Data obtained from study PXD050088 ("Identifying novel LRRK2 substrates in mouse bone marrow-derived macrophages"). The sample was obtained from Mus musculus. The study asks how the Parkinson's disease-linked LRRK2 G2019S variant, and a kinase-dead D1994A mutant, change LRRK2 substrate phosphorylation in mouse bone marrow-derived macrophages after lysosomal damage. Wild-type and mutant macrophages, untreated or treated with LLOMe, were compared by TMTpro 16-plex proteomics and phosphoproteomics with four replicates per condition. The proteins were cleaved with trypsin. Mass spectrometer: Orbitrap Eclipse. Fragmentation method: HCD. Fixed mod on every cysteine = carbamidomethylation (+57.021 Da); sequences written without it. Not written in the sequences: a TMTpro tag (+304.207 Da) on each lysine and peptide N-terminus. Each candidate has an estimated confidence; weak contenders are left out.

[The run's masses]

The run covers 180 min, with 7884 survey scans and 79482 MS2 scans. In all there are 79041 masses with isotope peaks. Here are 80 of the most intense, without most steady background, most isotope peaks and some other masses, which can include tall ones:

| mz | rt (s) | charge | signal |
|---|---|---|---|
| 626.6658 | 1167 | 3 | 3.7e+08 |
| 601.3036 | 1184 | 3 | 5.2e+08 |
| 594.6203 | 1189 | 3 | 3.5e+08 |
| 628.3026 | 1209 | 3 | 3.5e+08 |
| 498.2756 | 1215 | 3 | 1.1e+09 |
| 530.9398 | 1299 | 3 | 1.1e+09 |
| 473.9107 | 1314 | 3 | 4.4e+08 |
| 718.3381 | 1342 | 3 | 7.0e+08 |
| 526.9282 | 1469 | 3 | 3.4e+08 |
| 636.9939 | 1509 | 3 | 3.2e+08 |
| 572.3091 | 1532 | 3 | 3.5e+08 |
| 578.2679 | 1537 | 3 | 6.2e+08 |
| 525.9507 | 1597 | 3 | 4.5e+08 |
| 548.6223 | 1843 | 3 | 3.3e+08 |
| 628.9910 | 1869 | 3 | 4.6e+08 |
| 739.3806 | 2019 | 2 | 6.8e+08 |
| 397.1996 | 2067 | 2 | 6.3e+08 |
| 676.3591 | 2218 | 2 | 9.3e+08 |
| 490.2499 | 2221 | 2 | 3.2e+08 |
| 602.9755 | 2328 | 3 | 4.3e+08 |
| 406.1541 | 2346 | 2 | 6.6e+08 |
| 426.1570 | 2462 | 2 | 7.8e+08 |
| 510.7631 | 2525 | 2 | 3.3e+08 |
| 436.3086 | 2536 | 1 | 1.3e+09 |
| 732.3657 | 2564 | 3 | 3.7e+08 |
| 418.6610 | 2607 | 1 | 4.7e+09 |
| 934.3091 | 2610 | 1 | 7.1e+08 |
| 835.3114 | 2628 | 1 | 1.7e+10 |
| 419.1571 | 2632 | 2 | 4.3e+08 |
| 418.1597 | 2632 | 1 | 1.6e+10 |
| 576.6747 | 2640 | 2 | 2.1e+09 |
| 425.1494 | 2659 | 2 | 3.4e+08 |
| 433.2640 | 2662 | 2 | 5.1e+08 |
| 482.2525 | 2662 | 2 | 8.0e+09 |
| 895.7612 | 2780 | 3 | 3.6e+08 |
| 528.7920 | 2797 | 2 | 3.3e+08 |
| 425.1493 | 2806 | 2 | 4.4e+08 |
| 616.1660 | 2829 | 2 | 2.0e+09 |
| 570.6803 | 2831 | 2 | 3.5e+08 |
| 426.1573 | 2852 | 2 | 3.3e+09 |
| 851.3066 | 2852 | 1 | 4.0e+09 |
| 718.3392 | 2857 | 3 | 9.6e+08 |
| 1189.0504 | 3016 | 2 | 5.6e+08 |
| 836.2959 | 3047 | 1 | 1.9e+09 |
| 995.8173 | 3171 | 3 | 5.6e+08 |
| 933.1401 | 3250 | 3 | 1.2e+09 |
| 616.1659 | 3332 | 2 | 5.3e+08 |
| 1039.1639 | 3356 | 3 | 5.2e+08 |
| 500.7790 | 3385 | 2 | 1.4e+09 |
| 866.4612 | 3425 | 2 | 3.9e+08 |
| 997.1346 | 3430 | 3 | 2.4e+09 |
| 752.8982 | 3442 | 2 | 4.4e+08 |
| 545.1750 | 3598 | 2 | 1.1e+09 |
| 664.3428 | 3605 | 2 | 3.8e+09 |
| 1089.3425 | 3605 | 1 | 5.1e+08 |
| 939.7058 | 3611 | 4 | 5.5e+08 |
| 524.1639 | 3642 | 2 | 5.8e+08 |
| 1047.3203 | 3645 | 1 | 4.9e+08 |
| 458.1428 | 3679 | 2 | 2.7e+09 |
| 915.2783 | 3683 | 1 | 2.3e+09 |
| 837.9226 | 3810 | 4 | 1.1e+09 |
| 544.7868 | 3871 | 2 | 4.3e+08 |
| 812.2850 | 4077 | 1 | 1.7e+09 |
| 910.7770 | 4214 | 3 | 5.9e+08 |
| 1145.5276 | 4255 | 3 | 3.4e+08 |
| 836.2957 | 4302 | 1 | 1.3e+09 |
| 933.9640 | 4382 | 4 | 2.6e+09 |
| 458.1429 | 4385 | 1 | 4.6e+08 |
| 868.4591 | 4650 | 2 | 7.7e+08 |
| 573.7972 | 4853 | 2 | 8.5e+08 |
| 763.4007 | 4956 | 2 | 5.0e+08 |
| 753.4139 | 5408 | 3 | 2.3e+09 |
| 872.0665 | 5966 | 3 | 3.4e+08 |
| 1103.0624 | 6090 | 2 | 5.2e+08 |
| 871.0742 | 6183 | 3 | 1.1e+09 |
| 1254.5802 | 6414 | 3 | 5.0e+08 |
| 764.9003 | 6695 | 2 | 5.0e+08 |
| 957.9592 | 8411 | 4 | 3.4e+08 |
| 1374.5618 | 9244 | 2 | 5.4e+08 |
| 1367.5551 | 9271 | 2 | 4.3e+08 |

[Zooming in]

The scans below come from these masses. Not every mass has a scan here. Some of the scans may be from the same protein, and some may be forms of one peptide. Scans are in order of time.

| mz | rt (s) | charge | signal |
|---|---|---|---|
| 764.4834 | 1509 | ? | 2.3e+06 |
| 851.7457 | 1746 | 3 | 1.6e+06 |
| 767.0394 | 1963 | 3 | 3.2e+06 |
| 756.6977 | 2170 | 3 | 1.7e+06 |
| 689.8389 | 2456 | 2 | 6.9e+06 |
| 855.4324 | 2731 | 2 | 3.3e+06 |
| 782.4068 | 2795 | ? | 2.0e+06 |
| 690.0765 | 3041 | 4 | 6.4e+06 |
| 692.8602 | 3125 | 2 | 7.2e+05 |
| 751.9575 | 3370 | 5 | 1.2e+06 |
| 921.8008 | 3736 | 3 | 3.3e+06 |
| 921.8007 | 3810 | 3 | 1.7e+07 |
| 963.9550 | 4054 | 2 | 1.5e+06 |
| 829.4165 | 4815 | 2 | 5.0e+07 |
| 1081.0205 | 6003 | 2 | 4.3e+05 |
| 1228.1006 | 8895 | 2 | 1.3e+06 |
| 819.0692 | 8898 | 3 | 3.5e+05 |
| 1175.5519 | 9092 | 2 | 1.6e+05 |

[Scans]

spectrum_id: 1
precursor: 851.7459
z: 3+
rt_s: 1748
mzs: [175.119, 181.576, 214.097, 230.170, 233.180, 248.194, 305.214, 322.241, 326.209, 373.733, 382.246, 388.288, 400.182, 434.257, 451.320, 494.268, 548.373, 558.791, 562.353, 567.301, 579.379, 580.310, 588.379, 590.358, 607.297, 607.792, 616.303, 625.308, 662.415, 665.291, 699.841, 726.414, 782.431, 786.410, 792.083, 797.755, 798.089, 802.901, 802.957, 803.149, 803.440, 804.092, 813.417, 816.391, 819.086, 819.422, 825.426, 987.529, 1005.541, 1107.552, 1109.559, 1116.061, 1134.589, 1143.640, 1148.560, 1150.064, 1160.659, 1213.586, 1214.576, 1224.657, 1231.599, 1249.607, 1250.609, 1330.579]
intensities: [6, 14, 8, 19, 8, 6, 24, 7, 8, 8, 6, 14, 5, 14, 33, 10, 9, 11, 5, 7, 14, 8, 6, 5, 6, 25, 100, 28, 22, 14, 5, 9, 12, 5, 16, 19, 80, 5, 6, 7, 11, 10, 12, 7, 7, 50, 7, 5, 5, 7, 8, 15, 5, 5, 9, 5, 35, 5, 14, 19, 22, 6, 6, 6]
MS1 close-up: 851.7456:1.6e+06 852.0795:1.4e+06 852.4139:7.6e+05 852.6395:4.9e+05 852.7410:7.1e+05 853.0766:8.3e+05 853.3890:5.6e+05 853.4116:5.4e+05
Ions assigned: y1 +K (451.320) | y2 +Q (579.379) | y3 +M(+15.99) (726.414) | y8 (1224.657) | b1 +E (434.257) | b2 +R (590.358) | b3^2 +R (373.733) | b8^2 (665.291) | y3-64 (662.415) | y8-64 (1160.659) | b6-98 (987.529) | b6-98^2 (494.268) | b7-98^2 (558.791) | b8-98 (1231.599) | b8-98^2 (616.303) | precursor-98^3 (819.086) | internal PSTN (400.182) | tag ion (305.214)
Sequences that fit:
1. ERRDGS(+79.97)EDPSTNVM(+15.99)QK (99%)

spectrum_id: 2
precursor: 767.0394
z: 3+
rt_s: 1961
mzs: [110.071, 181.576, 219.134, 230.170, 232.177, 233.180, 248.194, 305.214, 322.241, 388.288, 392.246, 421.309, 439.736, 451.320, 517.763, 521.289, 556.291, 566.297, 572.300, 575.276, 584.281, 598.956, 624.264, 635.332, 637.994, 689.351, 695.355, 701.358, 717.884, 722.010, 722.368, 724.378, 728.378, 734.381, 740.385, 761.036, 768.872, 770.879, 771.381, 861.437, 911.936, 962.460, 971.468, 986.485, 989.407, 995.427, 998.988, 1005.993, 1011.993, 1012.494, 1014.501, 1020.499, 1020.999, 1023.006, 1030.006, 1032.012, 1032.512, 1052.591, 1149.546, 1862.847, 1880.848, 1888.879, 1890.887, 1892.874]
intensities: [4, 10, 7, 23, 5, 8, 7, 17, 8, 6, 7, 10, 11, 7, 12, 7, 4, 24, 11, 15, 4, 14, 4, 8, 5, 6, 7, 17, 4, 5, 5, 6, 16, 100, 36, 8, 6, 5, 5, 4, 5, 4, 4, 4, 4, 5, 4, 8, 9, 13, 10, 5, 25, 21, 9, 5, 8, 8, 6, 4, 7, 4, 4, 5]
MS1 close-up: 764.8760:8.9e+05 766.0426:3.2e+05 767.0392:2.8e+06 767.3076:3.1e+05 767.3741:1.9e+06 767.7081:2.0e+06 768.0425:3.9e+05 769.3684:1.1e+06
Ions assigned: y2 +TV (219.134) | y7 (1052.591) | b1 +S (392.246) | b2 +E (521.289) | b3 +N (635.332) | b4 +S (722.368) | b5^2 +R (439.736) | b8^2 +S(+79.97)SD (624.264) | y11-98^2 (740.385) | b5-17 (861.437) | b7-98^2 (517.763) | b8-98 (1149.546) | b8-98^2 (575.276) | precursor-98^3 (734.381) | precursor-18^3 (761.036) | tag ion (305.214)
Sequences that fit:
1. SENSRS(+79.97)SDKDSQATV (50%)
2. SENSRSS(+79.97)DKDSQATV (50%)
Same sequence; the site is what is uncertain.

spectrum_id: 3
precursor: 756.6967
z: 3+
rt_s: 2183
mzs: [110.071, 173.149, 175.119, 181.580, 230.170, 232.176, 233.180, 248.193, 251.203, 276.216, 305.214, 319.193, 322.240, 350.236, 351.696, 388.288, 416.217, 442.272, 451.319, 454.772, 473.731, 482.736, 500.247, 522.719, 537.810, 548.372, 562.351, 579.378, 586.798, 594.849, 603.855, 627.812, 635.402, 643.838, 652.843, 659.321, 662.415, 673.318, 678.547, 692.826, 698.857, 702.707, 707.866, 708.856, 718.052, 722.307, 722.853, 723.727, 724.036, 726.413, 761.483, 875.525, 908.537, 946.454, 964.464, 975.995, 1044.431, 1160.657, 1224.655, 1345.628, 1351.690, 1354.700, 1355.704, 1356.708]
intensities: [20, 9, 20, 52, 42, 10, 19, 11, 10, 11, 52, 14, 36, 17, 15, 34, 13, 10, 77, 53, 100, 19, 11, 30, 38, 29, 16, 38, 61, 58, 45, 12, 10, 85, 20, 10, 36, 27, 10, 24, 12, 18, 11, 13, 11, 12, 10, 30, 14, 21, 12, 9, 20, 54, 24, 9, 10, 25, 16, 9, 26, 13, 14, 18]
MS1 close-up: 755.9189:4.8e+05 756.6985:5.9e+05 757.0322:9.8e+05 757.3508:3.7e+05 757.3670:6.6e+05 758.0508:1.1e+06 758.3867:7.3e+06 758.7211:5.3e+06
Relative to scan 1, this peptide measures about 285.15 Da lighter. The peaks in common include scan 1's y1, y2, y3 and y8. Shifted by that mass, divided by the ion's charge: that scan's b8^2 to 522.719 (b6^2 here).
Ions assigned: y1 +K (451.319) | y2 +Q (579.378) | y3 +M(+15.99) (726.413) | y8 (1224.655) | b6 (1044.431) | b6^2 (522.719) | b10^2 (722.307) | y2-17 (562.351) | y3-64 (662.415) | y4-64 (761.483) | y5-64 (875.525) | y8-64 (1160.657) | b4-98^2 (351.696) | b5-98^2 (416.217) | b6-98 (946.454) | b6-98^2 (473.731) | b10-98 (1345.628) | b10-98^2 (673.318) | b11-98^2 (722.853) | precursor-98^3 (724.036) | tag ion (305.214)
Sequences that fit:
1. RDGS(+79.97)EDPSTNVM(+15.99)QK (99%)

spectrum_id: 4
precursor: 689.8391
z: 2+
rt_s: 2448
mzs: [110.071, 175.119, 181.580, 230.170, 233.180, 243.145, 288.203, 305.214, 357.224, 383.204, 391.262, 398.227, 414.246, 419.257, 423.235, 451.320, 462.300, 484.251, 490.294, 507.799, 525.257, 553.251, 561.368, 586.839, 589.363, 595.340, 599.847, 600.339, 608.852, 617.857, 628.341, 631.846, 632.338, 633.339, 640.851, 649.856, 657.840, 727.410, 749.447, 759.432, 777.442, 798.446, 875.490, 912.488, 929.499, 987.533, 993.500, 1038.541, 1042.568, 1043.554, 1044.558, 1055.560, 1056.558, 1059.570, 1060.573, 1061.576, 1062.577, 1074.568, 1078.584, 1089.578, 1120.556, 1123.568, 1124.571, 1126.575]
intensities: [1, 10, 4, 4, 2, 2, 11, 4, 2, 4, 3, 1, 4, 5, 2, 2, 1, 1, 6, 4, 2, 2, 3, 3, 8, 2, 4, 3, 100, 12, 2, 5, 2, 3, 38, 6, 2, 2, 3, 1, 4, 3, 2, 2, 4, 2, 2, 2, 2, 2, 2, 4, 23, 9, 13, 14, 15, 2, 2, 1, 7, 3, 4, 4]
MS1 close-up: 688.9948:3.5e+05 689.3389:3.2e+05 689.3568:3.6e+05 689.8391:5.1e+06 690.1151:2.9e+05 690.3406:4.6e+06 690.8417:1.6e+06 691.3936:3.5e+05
Ions assigned: y1 +R (175.119) | y2 +I (288.203) | b1 +N (419.257) | b2 +A (490.294) | b3 +V (589.363) | b5 +TS (777.442) | y3-98 (357.224) | b5-18 (759.432) | b7-98 (993.500) | a1 (391.262) | a2 (462.300) | a3 (561.368) | a5 (749.447) | precursor-98^2 (640.851) | precursor-64^2 (657.840) | tag ion (305.214)
Sequences that fit:
1. NAVTSM(+15.99)S(+79.97)IR (95%)

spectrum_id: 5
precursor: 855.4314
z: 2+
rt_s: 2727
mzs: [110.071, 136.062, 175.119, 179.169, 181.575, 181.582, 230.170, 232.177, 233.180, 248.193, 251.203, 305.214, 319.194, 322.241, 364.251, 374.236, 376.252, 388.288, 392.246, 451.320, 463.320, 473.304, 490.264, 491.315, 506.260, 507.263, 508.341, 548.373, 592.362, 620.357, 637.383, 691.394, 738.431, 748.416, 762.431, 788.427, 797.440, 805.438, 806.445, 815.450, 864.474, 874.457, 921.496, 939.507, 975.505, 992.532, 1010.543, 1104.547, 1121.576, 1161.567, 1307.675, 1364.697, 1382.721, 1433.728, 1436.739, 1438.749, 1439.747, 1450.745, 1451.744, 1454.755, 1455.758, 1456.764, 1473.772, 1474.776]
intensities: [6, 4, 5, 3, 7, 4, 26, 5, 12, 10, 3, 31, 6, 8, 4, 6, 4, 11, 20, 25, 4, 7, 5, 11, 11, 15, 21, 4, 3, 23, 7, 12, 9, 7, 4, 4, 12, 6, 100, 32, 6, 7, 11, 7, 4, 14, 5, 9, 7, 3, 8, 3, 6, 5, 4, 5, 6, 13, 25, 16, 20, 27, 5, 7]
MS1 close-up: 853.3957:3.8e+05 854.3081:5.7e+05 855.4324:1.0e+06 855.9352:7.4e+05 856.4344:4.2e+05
Ions assigned: y1 +K (451.320) | y2 +G (508.341) | y3 +E (637.383) | y4 +T (738.431) | b1 +S (392.246) | b2 +V (491.315) | b3 +E (620.357) | b4 +A (691.394) | b5 +G (748.416) | b6 +G (805.438) | y6-98 (864.474) | y7-98 (921.496) | y8-98 (992.532) | y9-98 (1121.576) | b2-18 (473.304) | b7-98 (874.457) | b8-98 (975.505) | b9-98 (1104.547) | b10-98 (1161.567) | a1 (364.251) | a2 (463.320) | a3 (592.362) | precursor-98^2 (806.445) | tag ion (305.214)
Sequences that fit:
1. SVEAGGS(+79.97)TEGK (98%)

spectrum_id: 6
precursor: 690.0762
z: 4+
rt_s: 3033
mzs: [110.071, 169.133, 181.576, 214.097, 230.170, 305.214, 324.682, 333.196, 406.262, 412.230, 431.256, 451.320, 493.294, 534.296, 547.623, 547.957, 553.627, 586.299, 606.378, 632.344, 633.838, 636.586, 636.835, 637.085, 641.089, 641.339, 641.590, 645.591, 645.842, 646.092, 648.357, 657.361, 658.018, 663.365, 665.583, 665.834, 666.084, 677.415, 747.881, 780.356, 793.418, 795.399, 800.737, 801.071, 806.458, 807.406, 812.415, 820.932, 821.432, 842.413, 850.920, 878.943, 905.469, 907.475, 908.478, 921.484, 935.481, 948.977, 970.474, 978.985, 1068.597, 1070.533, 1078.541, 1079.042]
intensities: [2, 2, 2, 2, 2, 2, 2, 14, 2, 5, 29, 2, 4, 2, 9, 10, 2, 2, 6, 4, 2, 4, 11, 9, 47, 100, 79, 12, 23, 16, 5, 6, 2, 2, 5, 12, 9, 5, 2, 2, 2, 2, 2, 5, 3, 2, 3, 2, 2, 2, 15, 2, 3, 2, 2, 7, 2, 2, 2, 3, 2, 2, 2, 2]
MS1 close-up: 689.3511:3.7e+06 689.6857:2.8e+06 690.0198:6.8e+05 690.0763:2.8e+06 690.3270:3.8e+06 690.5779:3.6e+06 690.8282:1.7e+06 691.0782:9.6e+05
Ions assigned: b1 +T (406.262) | b2 +S (493.294) | b3 +L (606.378) | b4 +A (677.415) | b5 +E (806.458) | b6 +D (921.484) | b11^2 (747.881) | y4-98 (412.230) | y6-98^2 (333.196) | y8-98^2 (431.256) | b12-18^2 (807.406) | b13-98^2 (850.920) | b15-98^2 (948.977) | precursor-98^4 (665.583) | Imm-H (110.071) | tag ion (305.214) | precursor-98^4 iso1 (665.834) | precursor-98^4 iso2 (666.084)
Sequences that fit:
1. TSLAEDSCLGRHS(+79.97)PVPRPAS(+79.97)R (90%)
2. TSLAEDS(+79.97)CLGRHSPVPRPAS(+79.97)R (10%)
Same sequence; the site is what is uncertain.

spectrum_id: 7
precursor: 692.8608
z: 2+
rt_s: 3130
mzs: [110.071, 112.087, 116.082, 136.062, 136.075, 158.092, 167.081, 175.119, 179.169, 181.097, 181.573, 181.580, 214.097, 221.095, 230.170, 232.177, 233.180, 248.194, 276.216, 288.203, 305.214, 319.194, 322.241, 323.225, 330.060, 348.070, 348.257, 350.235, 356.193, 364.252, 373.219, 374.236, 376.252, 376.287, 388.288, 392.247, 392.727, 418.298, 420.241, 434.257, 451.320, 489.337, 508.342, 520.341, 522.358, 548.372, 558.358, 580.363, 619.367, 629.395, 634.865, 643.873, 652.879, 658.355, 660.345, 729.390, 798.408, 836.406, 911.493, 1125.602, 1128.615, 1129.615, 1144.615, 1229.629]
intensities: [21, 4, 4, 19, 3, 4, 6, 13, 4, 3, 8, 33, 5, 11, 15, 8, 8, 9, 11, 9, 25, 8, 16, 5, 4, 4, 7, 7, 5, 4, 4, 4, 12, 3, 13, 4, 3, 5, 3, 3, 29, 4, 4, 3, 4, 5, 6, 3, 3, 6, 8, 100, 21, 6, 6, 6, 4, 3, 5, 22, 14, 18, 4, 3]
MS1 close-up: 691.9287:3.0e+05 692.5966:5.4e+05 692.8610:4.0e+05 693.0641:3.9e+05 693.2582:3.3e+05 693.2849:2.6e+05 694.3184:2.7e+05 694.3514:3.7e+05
Ions assigned: y1 +R (175.119) | y3 +PT (373.219) | y6 +PTS (658.355) | y7 +A (729.390) | b1 +A (376.252) | b2 +I (489.337) | y1-17 (158.092) | y3-17 (356.193) | y8-98 (798.408) | y9-98 (911.493) | b3-98 (558.358) | b4-98 (629.395) | a1 (348.257) | precursor-98^2 (643.873) | Imm-R-17 (112.087) | tag ion (305.214)
Sequences that fit:
1. AIS(+79.97)APTSPTR (99%)

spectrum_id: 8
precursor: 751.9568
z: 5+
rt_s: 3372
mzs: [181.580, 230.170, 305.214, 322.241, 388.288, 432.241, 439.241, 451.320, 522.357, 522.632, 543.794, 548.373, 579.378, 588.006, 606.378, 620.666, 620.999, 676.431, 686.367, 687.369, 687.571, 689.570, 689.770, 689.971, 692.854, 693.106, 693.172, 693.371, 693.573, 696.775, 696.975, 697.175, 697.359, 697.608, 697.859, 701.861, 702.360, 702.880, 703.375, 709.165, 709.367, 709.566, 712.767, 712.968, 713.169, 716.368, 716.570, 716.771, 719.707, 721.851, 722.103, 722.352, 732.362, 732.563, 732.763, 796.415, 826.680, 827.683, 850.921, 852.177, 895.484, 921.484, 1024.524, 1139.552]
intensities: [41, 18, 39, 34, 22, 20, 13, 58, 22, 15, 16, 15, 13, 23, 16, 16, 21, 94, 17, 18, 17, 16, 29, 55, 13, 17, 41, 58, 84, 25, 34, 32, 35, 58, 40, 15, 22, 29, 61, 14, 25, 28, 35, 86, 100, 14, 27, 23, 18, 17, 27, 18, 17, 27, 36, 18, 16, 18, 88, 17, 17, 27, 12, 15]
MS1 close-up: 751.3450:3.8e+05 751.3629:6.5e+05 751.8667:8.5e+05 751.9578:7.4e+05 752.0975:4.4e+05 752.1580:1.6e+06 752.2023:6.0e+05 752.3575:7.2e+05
Ions assigned: y1 +K (451.320) | y2 +A (522.357) | y3 +G (579.378) | y4 +P (676.431) | b3 +TSL (606.378) | b6 +AED (921.484) | b13-98^2 (850.921) | precursor-98^5 (732.362) | tag ion (305.214) | precursor-98^5 iso1 (732.563) | precursor-98^5 iso2 (732.763)
Sequences that fit:
1. TSLAEDSCLGRHS(+79.97)PVPRPAS(+79.97)RSSS(+79.97)PGAK (15%)
2. TSLAEDSCLGRHS(+79.97)PVPRPASRS(+79.97)SS(+79.97)PGAK (15%)
3. TSLAEDSCLGRHS(+79.97)PVPRPASRSS(+79.97)S(+79.97)PGAK (15%)
4. TSLAEDS(+79.97)CLGRHSPVPRPAS(+79.97)RSSS(+79.97)PGAK (5%)
Same sequence; the site is what is uncertain.

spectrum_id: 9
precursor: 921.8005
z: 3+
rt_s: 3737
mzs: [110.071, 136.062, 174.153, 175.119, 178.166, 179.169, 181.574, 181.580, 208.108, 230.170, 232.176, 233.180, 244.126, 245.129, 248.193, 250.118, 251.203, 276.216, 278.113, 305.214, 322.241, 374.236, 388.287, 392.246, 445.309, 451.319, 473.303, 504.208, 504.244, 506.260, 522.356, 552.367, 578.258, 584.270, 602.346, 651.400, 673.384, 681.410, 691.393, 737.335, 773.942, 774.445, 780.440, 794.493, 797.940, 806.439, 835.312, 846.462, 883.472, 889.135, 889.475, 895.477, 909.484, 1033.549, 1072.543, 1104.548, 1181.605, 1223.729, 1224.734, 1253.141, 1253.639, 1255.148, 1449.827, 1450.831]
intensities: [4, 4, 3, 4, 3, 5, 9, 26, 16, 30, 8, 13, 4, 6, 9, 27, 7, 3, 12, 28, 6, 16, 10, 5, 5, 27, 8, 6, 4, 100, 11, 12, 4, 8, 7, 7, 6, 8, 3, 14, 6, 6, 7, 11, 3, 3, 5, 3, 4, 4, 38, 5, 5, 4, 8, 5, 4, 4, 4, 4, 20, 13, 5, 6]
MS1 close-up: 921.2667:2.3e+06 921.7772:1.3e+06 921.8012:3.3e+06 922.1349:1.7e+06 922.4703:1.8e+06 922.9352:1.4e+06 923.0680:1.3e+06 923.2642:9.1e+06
Ions assigned: y1 +K (451.319) | y2 +A (522.356) | y3 +E (651.400) | y4 +E (780.440) | y5 +E (909.484) | y6 +Y (1072.543) | b2-98 (473.303) | b3-98 (602.346) | b4-98 (673.384) | b9-98 (1104.548) | precursor-98^3 (889.135) | tag ion (305.214)
Sequences that fit:
1. S(+79.97)VEAGGSTEGKYEEEAK (75%)
2. SVEAGGS(+79.97)TEGKYEEEAK (10%)
Same sequence; the site is what is uncertain.

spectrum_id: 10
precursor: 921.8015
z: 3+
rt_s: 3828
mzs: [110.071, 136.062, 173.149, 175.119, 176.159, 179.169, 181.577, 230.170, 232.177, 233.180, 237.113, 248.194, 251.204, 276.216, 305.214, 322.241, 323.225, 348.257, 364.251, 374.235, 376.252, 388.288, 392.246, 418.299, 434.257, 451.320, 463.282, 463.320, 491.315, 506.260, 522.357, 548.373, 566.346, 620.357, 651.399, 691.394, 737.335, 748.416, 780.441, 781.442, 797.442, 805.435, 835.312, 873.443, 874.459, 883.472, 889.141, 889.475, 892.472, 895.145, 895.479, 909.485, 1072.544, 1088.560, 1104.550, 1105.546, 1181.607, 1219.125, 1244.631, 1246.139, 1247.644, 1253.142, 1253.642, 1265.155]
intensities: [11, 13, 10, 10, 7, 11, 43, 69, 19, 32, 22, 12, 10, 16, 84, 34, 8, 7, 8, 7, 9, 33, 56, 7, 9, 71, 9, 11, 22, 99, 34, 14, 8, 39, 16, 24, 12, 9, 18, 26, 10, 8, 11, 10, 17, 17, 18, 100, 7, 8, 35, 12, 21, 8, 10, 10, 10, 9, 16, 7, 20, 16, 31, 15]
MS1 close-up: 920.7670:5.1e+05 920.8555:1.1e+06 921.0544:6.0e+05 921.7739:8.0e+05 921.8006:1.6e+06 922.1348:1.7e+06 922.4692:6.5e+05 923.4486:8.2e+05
Against scan 5, this peptide measures about 1053.53 Da heavier. Shared peaks include scan 5's b1, b2, b3, b4, b5, b6 and y1.
Ions assigned: y1 +K (451.320) | y2 +A (522.357) | y3 +E (651.399) | y4 +E (780.441) | y5 +E (909.485) | y6 +Y (1072.544) | y8^2 +GK (781.442) | b1 +S (392.246) | b2 +V (491.315) | b3 +E (620.357) | b4 +A (691.394) | b5 +G (748.416) | b6 +G (805.435) | b7 +S (892.472) | b7-18 (874.459) | b9-98 (1104.550) | b11-98^2 (797.442) | a1 (364.251) | a2 (463.320) | precursor-98^3 (889.141) | tag ion (305.214) | b9-98 iso1 (1105.546)
Sequences that fit:
1. SVEAGGST(+79.97)EGKYEEEAK (65%)
2. SVEAGGS(+79.97)TEGKYEEEAK (35%)
Same sequence; the site is what is uncertain.

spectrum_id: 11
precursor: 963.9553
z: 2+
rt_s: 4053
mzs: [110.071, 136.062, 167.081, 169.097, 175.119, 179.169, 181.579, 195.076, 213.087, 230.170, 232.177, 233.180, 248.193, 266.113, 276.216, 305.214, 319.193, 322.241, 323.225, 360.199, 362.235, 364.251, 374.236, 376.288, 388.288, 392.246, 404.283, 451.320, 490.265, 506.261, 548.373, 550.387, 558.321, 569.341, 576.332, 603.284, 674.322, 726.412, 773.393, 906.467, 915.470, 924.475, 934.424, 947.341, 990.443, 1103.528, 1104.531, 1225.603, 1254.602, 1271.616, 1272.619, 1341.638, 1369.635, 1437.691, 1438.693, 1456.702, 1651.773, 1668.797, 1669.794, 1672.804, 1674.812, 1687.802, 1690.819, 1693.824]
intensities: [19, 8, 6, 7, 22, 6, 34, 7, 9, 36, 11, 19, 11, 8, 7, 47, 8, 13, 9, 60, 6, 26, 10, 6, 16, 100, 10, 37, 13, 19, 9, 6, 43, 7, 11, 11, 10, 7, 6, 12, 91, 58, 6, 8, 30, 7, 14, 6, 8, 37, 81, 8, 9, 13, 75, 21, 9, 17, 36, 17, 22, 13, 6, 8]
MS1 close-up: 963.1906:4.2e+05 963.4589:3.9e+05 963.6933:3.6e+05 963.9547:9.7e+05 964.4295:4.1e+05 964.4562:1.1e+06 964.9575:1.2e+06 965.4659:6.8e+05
Ions assigned: y1 +R (175.119) | y3 +AN (360.199) | y6 +GAD (603.284) | y7 +A (674.322) | y8 +V (773.393) | y10 +GC (990.443) | y11 +I (1103.528) | y13 +PA (1271.616) | b1 +S (392.246) | y15-98 (1437.691) | b3-98 (558.321) | b5-98 (726.412) | a1 (364.251) | tag ion (305.214)
Sequences that fit:
1. SPS(+79.97)PAIGCVAGADANR (99%)

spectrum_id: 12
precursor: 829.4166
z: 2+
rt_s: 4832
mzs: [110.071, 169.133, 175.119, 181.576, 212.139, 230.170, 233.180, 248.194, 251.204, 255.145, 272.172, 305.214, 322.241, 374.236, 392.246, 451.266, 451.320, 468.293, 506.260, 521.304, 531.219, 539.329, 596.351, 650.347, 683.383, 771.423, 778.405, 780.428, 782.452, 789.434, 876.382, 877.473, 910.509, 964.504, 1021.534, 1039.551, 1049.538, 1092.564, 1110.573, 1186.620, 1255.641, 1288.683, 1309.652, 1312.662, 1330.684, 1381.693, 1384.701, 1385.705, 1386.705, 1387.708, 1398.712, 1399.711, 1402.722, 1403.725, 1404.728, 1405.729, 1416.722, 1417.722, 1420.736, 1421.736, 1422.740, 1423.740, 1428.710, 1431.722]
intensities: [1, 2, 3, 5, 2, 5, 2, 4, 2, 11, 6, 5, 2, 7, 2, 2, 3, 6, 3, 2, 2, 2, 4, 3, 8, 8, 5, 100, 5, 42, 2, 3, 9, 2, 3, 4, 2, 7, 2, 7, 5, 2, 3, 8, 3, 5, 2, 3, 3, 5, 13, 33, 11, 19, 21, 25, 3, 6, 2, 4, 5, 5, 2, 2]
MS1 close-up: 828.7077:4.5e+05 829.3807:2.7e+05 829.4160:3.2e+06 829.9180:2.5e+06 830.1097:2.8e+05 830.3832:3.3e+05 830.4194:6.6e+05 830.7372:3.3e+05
Ions assigned: y1 +R (175.119) | y2 +P (272.172) | y4 +PV (468.293) | y5 +A (539.329) | y6 +G (596.351) | y7 +S (683.383) | y8 +V (782.452) | y9 +Q (910.509) | y10 +E (1039.551) | y11 +F (1186.620) | b4 (876.382) | y2-17 (255.145) | y4-17 (451.266) | b2-98 (521.304) | b3-98 (650.347) | b4-98 (778.405) | b5-98 (877.473) | b6-98 (964.504) | b7-98 (1021.534) | b8-98 (1092.564) | b10-98 (1288.683) | precursor-98^2 (780.428) | tag ion (305.214)
Sequences that fit:
1. S(+79.97)FEQVSGAPVPR (99%)

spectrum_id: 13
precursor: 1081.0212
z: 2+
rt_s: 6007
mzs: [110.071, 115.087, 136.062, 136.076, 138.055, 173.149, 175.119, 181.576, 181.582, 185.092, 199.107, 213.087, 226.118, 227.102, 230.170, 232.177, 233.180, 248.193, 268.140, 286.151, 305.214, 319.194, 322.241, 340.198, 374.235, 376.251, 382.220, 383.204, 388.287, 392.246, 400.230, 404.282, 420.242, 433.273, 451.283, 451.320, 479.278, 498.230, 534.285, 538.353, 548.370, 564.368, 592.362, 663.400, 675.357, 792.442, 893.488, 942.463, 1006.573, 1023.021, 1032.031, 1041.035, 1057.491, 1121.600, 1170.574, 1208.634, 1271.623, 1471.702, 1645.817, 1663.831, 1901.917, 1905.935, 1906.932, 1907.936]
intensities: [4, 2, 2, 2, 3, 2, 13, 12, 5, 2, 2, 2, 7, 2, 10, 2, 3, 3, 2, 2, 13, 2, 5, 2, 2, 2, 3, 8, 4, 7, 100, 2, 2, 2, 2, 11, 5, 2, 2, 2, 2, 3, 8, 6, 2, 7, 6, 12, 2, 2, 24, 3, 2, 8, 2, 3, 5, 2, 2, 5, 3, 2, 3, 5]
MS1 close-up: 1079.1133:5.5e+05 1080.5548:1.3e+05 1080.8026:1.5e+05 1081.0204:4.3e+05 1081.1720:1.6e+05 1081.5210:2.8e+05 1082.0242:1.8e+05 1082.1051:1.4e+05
Ions assigned: y1 +R (175.119) | y3 +PQ (400.230) | b1 +S (392.246) | b2 +S (479.278) | b3 +L (592.362) | b4 +A (663.400) | b5 +E (792.442) | b6 +T (893.488) | b7 +L (1006.573) | b8 +D (1121.600) | b9 +S (1208.634) | y2-17 (286.151) | y3-18 (382.220) | y3-17 (383.204) | y4-17 (498.230) | y9-98 (942.463) | y10-98 (1057.491) | y11-98 (1170.574) | y12-98 (1271.623) | y14-98 (1471.702) | b14-98 (1663.831) | a2 (451.283) | a3 (564.368) | precursor-98^2 (1032.031) | internal DP-28 (185.092) | internal DP (213.087) | internal PQ (226.118) | tag ion (305.214)
Sequences that fit:
1. SSLAETLDSTGS(+79.97)LDPQR (60%)
2. SSLAETLDST(+79.97)GSLDPQR (35%)
3. SSLAETLDS(+79.97)TGSLDPQR (5%)
Same sequence; the site is what is uncertain.

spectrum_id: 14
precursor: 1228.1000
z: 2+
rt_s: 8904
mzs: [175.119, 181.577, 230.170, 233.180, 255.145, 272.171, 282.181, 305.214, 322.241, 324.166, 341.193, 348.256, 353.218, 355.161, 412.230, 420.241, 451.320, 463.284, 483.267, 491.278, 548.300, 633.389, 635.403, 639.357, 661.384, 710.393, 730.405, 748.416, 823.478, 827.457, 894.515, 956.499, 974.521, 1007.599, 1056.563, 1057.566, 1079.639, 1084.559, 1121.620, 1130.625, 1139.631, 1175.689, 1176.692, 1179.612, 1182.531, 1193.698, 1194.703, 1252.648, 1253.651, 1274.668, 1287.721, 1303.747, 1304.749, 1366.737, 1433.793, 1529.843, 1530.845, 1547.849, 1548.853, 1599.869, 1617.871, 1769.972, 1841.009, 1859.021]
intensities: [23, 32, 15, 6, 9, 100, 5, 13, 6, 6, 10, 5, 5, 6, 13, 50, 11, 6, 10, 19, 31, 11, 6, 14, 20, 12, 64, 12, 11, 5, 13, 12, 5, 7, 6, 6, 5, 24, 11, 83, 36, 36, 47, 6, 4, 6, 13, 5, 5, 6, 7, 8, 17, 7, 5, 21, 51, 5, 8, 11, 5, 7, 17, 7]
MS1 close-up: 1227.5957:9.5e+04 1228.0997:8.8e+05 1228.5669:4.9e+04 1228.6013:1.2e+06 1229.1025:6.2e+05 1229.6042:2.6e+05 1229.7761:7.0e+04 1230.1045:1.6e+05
Ions assigned: y1 +R (175.119) | y2 +P (272.171) | b1 +D (420.241) | b2 +A (491.278) | b3 +G (548.300) | b4 +L (661.384) | b8 (1182.531) | y2-17 (255.145) | y3-98 (341.193) | y4-98 (412.230) | y5-98 (483.267) | y7-98 (639.357) | y8-98 (710.393) | y9-98 (823.478) | y10-98 (894.515) | y11-98 (1007.599) | y13-98 (1175.689) | y14-98 (1303.747) | y16-98 (1529.843) | b5-98 (730.405) | b6-98 (827.457) | b7-98 (956.499) | b8-98 (1084.559) | b10-98 (1252.648) | a2 (463.284) | a4 (633.389) | internal PAL (282.181) | internal PALA (353.218) | internal PEQ (355.161) | tag ion (305.214) | y13-98 iso1 (1176.692) | b10-98 iso1 (1253.651)
Sequences that fit:
1. DAGLS(+79.97)PEQPALALAGVAAS(+79.97)PR (99%)

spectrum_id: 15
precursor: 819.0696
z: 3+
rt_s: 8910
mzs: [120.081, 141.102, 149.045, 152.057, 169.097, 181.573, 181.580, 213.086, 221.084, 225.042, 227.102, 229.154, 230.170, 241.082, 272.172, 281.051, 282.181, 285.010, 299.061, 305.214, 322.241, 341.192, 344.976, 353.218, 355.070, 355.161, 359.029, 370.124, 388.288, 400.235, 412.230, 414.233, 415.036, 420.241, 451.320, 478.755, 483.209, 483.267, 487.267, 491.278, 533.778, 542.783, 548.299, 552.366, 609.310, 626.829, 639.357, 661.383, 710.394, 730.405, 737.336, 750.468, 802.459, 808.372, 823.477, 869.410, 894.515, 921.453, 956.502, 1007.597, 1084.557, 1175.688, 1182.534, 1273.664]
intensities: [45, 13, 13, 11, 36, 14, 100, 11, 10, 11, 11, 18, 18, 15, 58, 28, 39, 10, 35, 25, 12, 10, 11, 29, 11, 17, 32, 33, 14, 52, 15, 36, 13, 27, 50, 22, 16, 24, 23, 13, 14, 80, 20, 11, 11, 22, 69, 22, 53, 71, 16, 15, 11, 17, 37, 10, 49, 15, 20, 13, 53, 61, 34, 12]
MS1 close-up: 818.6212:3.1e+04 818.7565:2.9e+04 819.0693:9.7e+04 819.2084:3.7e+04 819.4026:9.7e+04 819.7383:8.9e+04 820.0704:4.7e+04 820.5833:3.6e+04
The same neutral mass as scan 14, in a different charge state and at about the same time. The peaks in common include that scan's b1, b2, b3, b4, b8 and y2.
Ions assigned: y2 +PR (272.172) | y7 (737.336) | y8 +A (808.372) | y9 +L (921.453) | y13 (1273.664) | b1 +D (420.241) | b2 +A (491.278) | b3 +G (548.299) | b4 +L (661.383) | b8 (1182.534) | y3-98 (341.192) | y4-98 (412.230) | y5-98 (483.267) | y7-98 (639.357) | y8-98 (710.394) | y9-98 (823.477) | y10-98 (894.515) | y11-98 (1007.597) | y13-98 (1175.688) | b5-98 (730.405) | b7-98 (956.502) | b8-98 (1084.557) | internal PA-28 (141.102) | internal PA (169.097) | internal PE (227.102) | internal PAL (282.181) | internal PALA (353.218) | internal PEQ (355.161) | tag ion (305.214)
Sequences that fit:
1. DAGLS(+79.97)PEQPALALAGVAAS(+79.97)PR (99%)

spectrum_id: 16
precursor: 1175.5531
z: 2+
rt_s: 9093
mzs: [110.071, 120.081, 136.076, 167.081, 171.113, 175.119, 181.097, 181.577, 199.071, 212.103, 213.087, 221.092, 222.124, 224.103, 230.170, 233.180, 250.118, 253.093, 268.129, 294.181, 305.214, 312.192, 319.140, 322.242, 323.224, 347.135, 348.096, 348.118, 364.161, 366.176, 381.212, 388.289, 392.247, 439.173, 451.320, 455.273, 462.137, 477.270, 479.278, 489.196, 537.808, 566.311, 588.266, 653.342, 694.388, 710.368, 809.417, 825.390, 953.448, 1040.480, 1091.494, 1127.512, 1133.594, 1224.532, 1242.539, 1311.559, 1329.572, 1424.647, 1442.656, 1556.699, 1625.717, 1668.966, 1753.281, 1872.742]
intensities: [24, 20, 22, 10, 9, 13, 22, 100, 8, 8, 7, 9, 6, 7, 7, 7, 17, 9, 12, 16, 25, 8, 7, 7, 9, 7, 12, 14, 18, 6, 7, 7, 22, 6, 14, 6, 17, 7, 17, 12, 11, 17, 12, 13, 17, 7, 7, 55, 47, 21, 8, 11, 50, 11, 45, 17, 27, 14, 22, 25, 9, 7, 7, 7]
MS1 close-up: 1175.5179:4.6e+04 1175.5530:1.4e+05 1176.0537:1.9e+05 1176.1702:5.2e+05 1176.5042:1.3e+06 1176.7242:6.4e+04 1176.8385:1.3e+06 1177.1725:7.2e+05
Ions assigned: b1 +S (392.247) | b2 +S (479.278) | b3 +S (566.311) | b4 +S (653.342) | b5 +G (710.368) | b6 +D (825.390) | b7 +Q (953.448) | b8 +S (1040.480) | b9 +S (1127.512) | b10 +D (1242.539) | b11 +S (1329.572) | b12 +L (1442.656) | b13 +N (1556.699) | b10-18 (1224.532) | b11-18 (1311.559) | b12-18 (1424.647) | b14-98 (1625.717) | internal PTL-18 (294.181) | internal PTL (312.192) | tag ion (305.214)
Sequences that fit:
1. SSSSGDQSSDSLNS(+79.97)PTLLAL (95%)

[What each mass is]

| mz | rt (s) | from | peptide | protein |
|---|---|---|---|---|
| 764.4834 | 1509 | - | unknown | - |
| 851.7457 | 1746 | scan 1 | ERRDGS(+79.97)EDPSTNVM(+15.99)QK | Smg9 |
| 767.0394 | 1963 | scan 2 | SENSRS(+79.97)SDKDSQATV (site uncertain) | Slc23a2 |
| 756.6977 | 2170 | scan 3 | RDGS(+79.97)EDPSTNVM(+15.99)QK | Smg9 |
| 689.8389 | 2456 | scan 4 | NAVTSM(+15.99)S(+79.97)IR | Hycc1 |
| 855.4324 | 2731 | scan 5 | SVEAGGS(+79.97)TEGK | Slc23a2 |
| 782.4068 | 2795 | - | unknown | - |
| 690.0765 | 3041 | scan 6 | TSLAEDSCLGRHS(+79.97)PVPRPAS(+79.97)R (site uncertain) | Nfatc2 |
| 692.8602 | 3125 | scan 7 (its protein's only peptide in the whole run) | AIS(+79.97)APTSPTR | Mief1 (rests on one peptide) |
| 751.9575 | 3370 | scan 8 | TSLAEDSCLGRHS(+79.97)PVPRPAS(+79.97)RSSS(+79.97)PGAK (only a guess) | Nfatc2, if the peptide is right |
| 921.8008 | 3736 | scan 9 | S(+79.97)VEAGGSTEGKYEEEAK (site uncertain) | Slc23a2 |
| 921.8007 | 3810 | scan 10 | SVEAGGST(+79.97)EGKYEEEAK (site uncertain) | Slc23a2 |
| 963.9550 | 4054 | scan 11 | SPS(+79.97)PAIGCVAGADANR | Hycc1 |
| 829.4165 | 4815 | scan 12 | S(+79.97)FEQVSGAPVPR | Hycc1 |
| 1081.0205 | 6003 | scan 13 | SSLAETLDSTGS(+79.97)LDPQR (site uncertain) | Slc23a2 |
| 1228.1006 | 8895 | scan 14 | DAGLS(+79.97)PEQPALALAGVAAS(+79.97)PR | Nfatc2 |
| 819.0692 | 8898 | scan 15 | DAGLS(+79.97)PEQPALALAGVAAS(+79.97)PR | Nfatc2 |
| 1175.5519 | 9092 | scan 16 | SSSSGDQSSDSLNS(+79.97)PTLLAL | Fosl2 |

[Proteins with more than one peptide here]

- Scans 1 and 3: 2 peptides of Nonsense-mediated mRNA decay factor SMG9 (Smg9, Q9DB90). These scans cover residues 48-63 of its 520 residues.
- Scans 2, 5, 9, 10 and 13: 4 peptides of Solute carrier family 23 member 2 (Slc23a2, Q9EPR4). These scans cover residues 12-28, 70-86 and 634-648 of its 648 residues.
- Scans 4, 11 and 12: 3 peptides of Hyccin (Hycc1, Q6P9N1). These scans cover residues 315-323 and 453-480 of its 521 residues.
- Scans 6, 14 and 15: 2 peptides of Nuclear factor of activated T-cells, cytoplasmic 2 (Nfatc2, Q60591). These scans cover residues 132-152 and 226-246 of its 927 residues. Scan 8 may belong here too.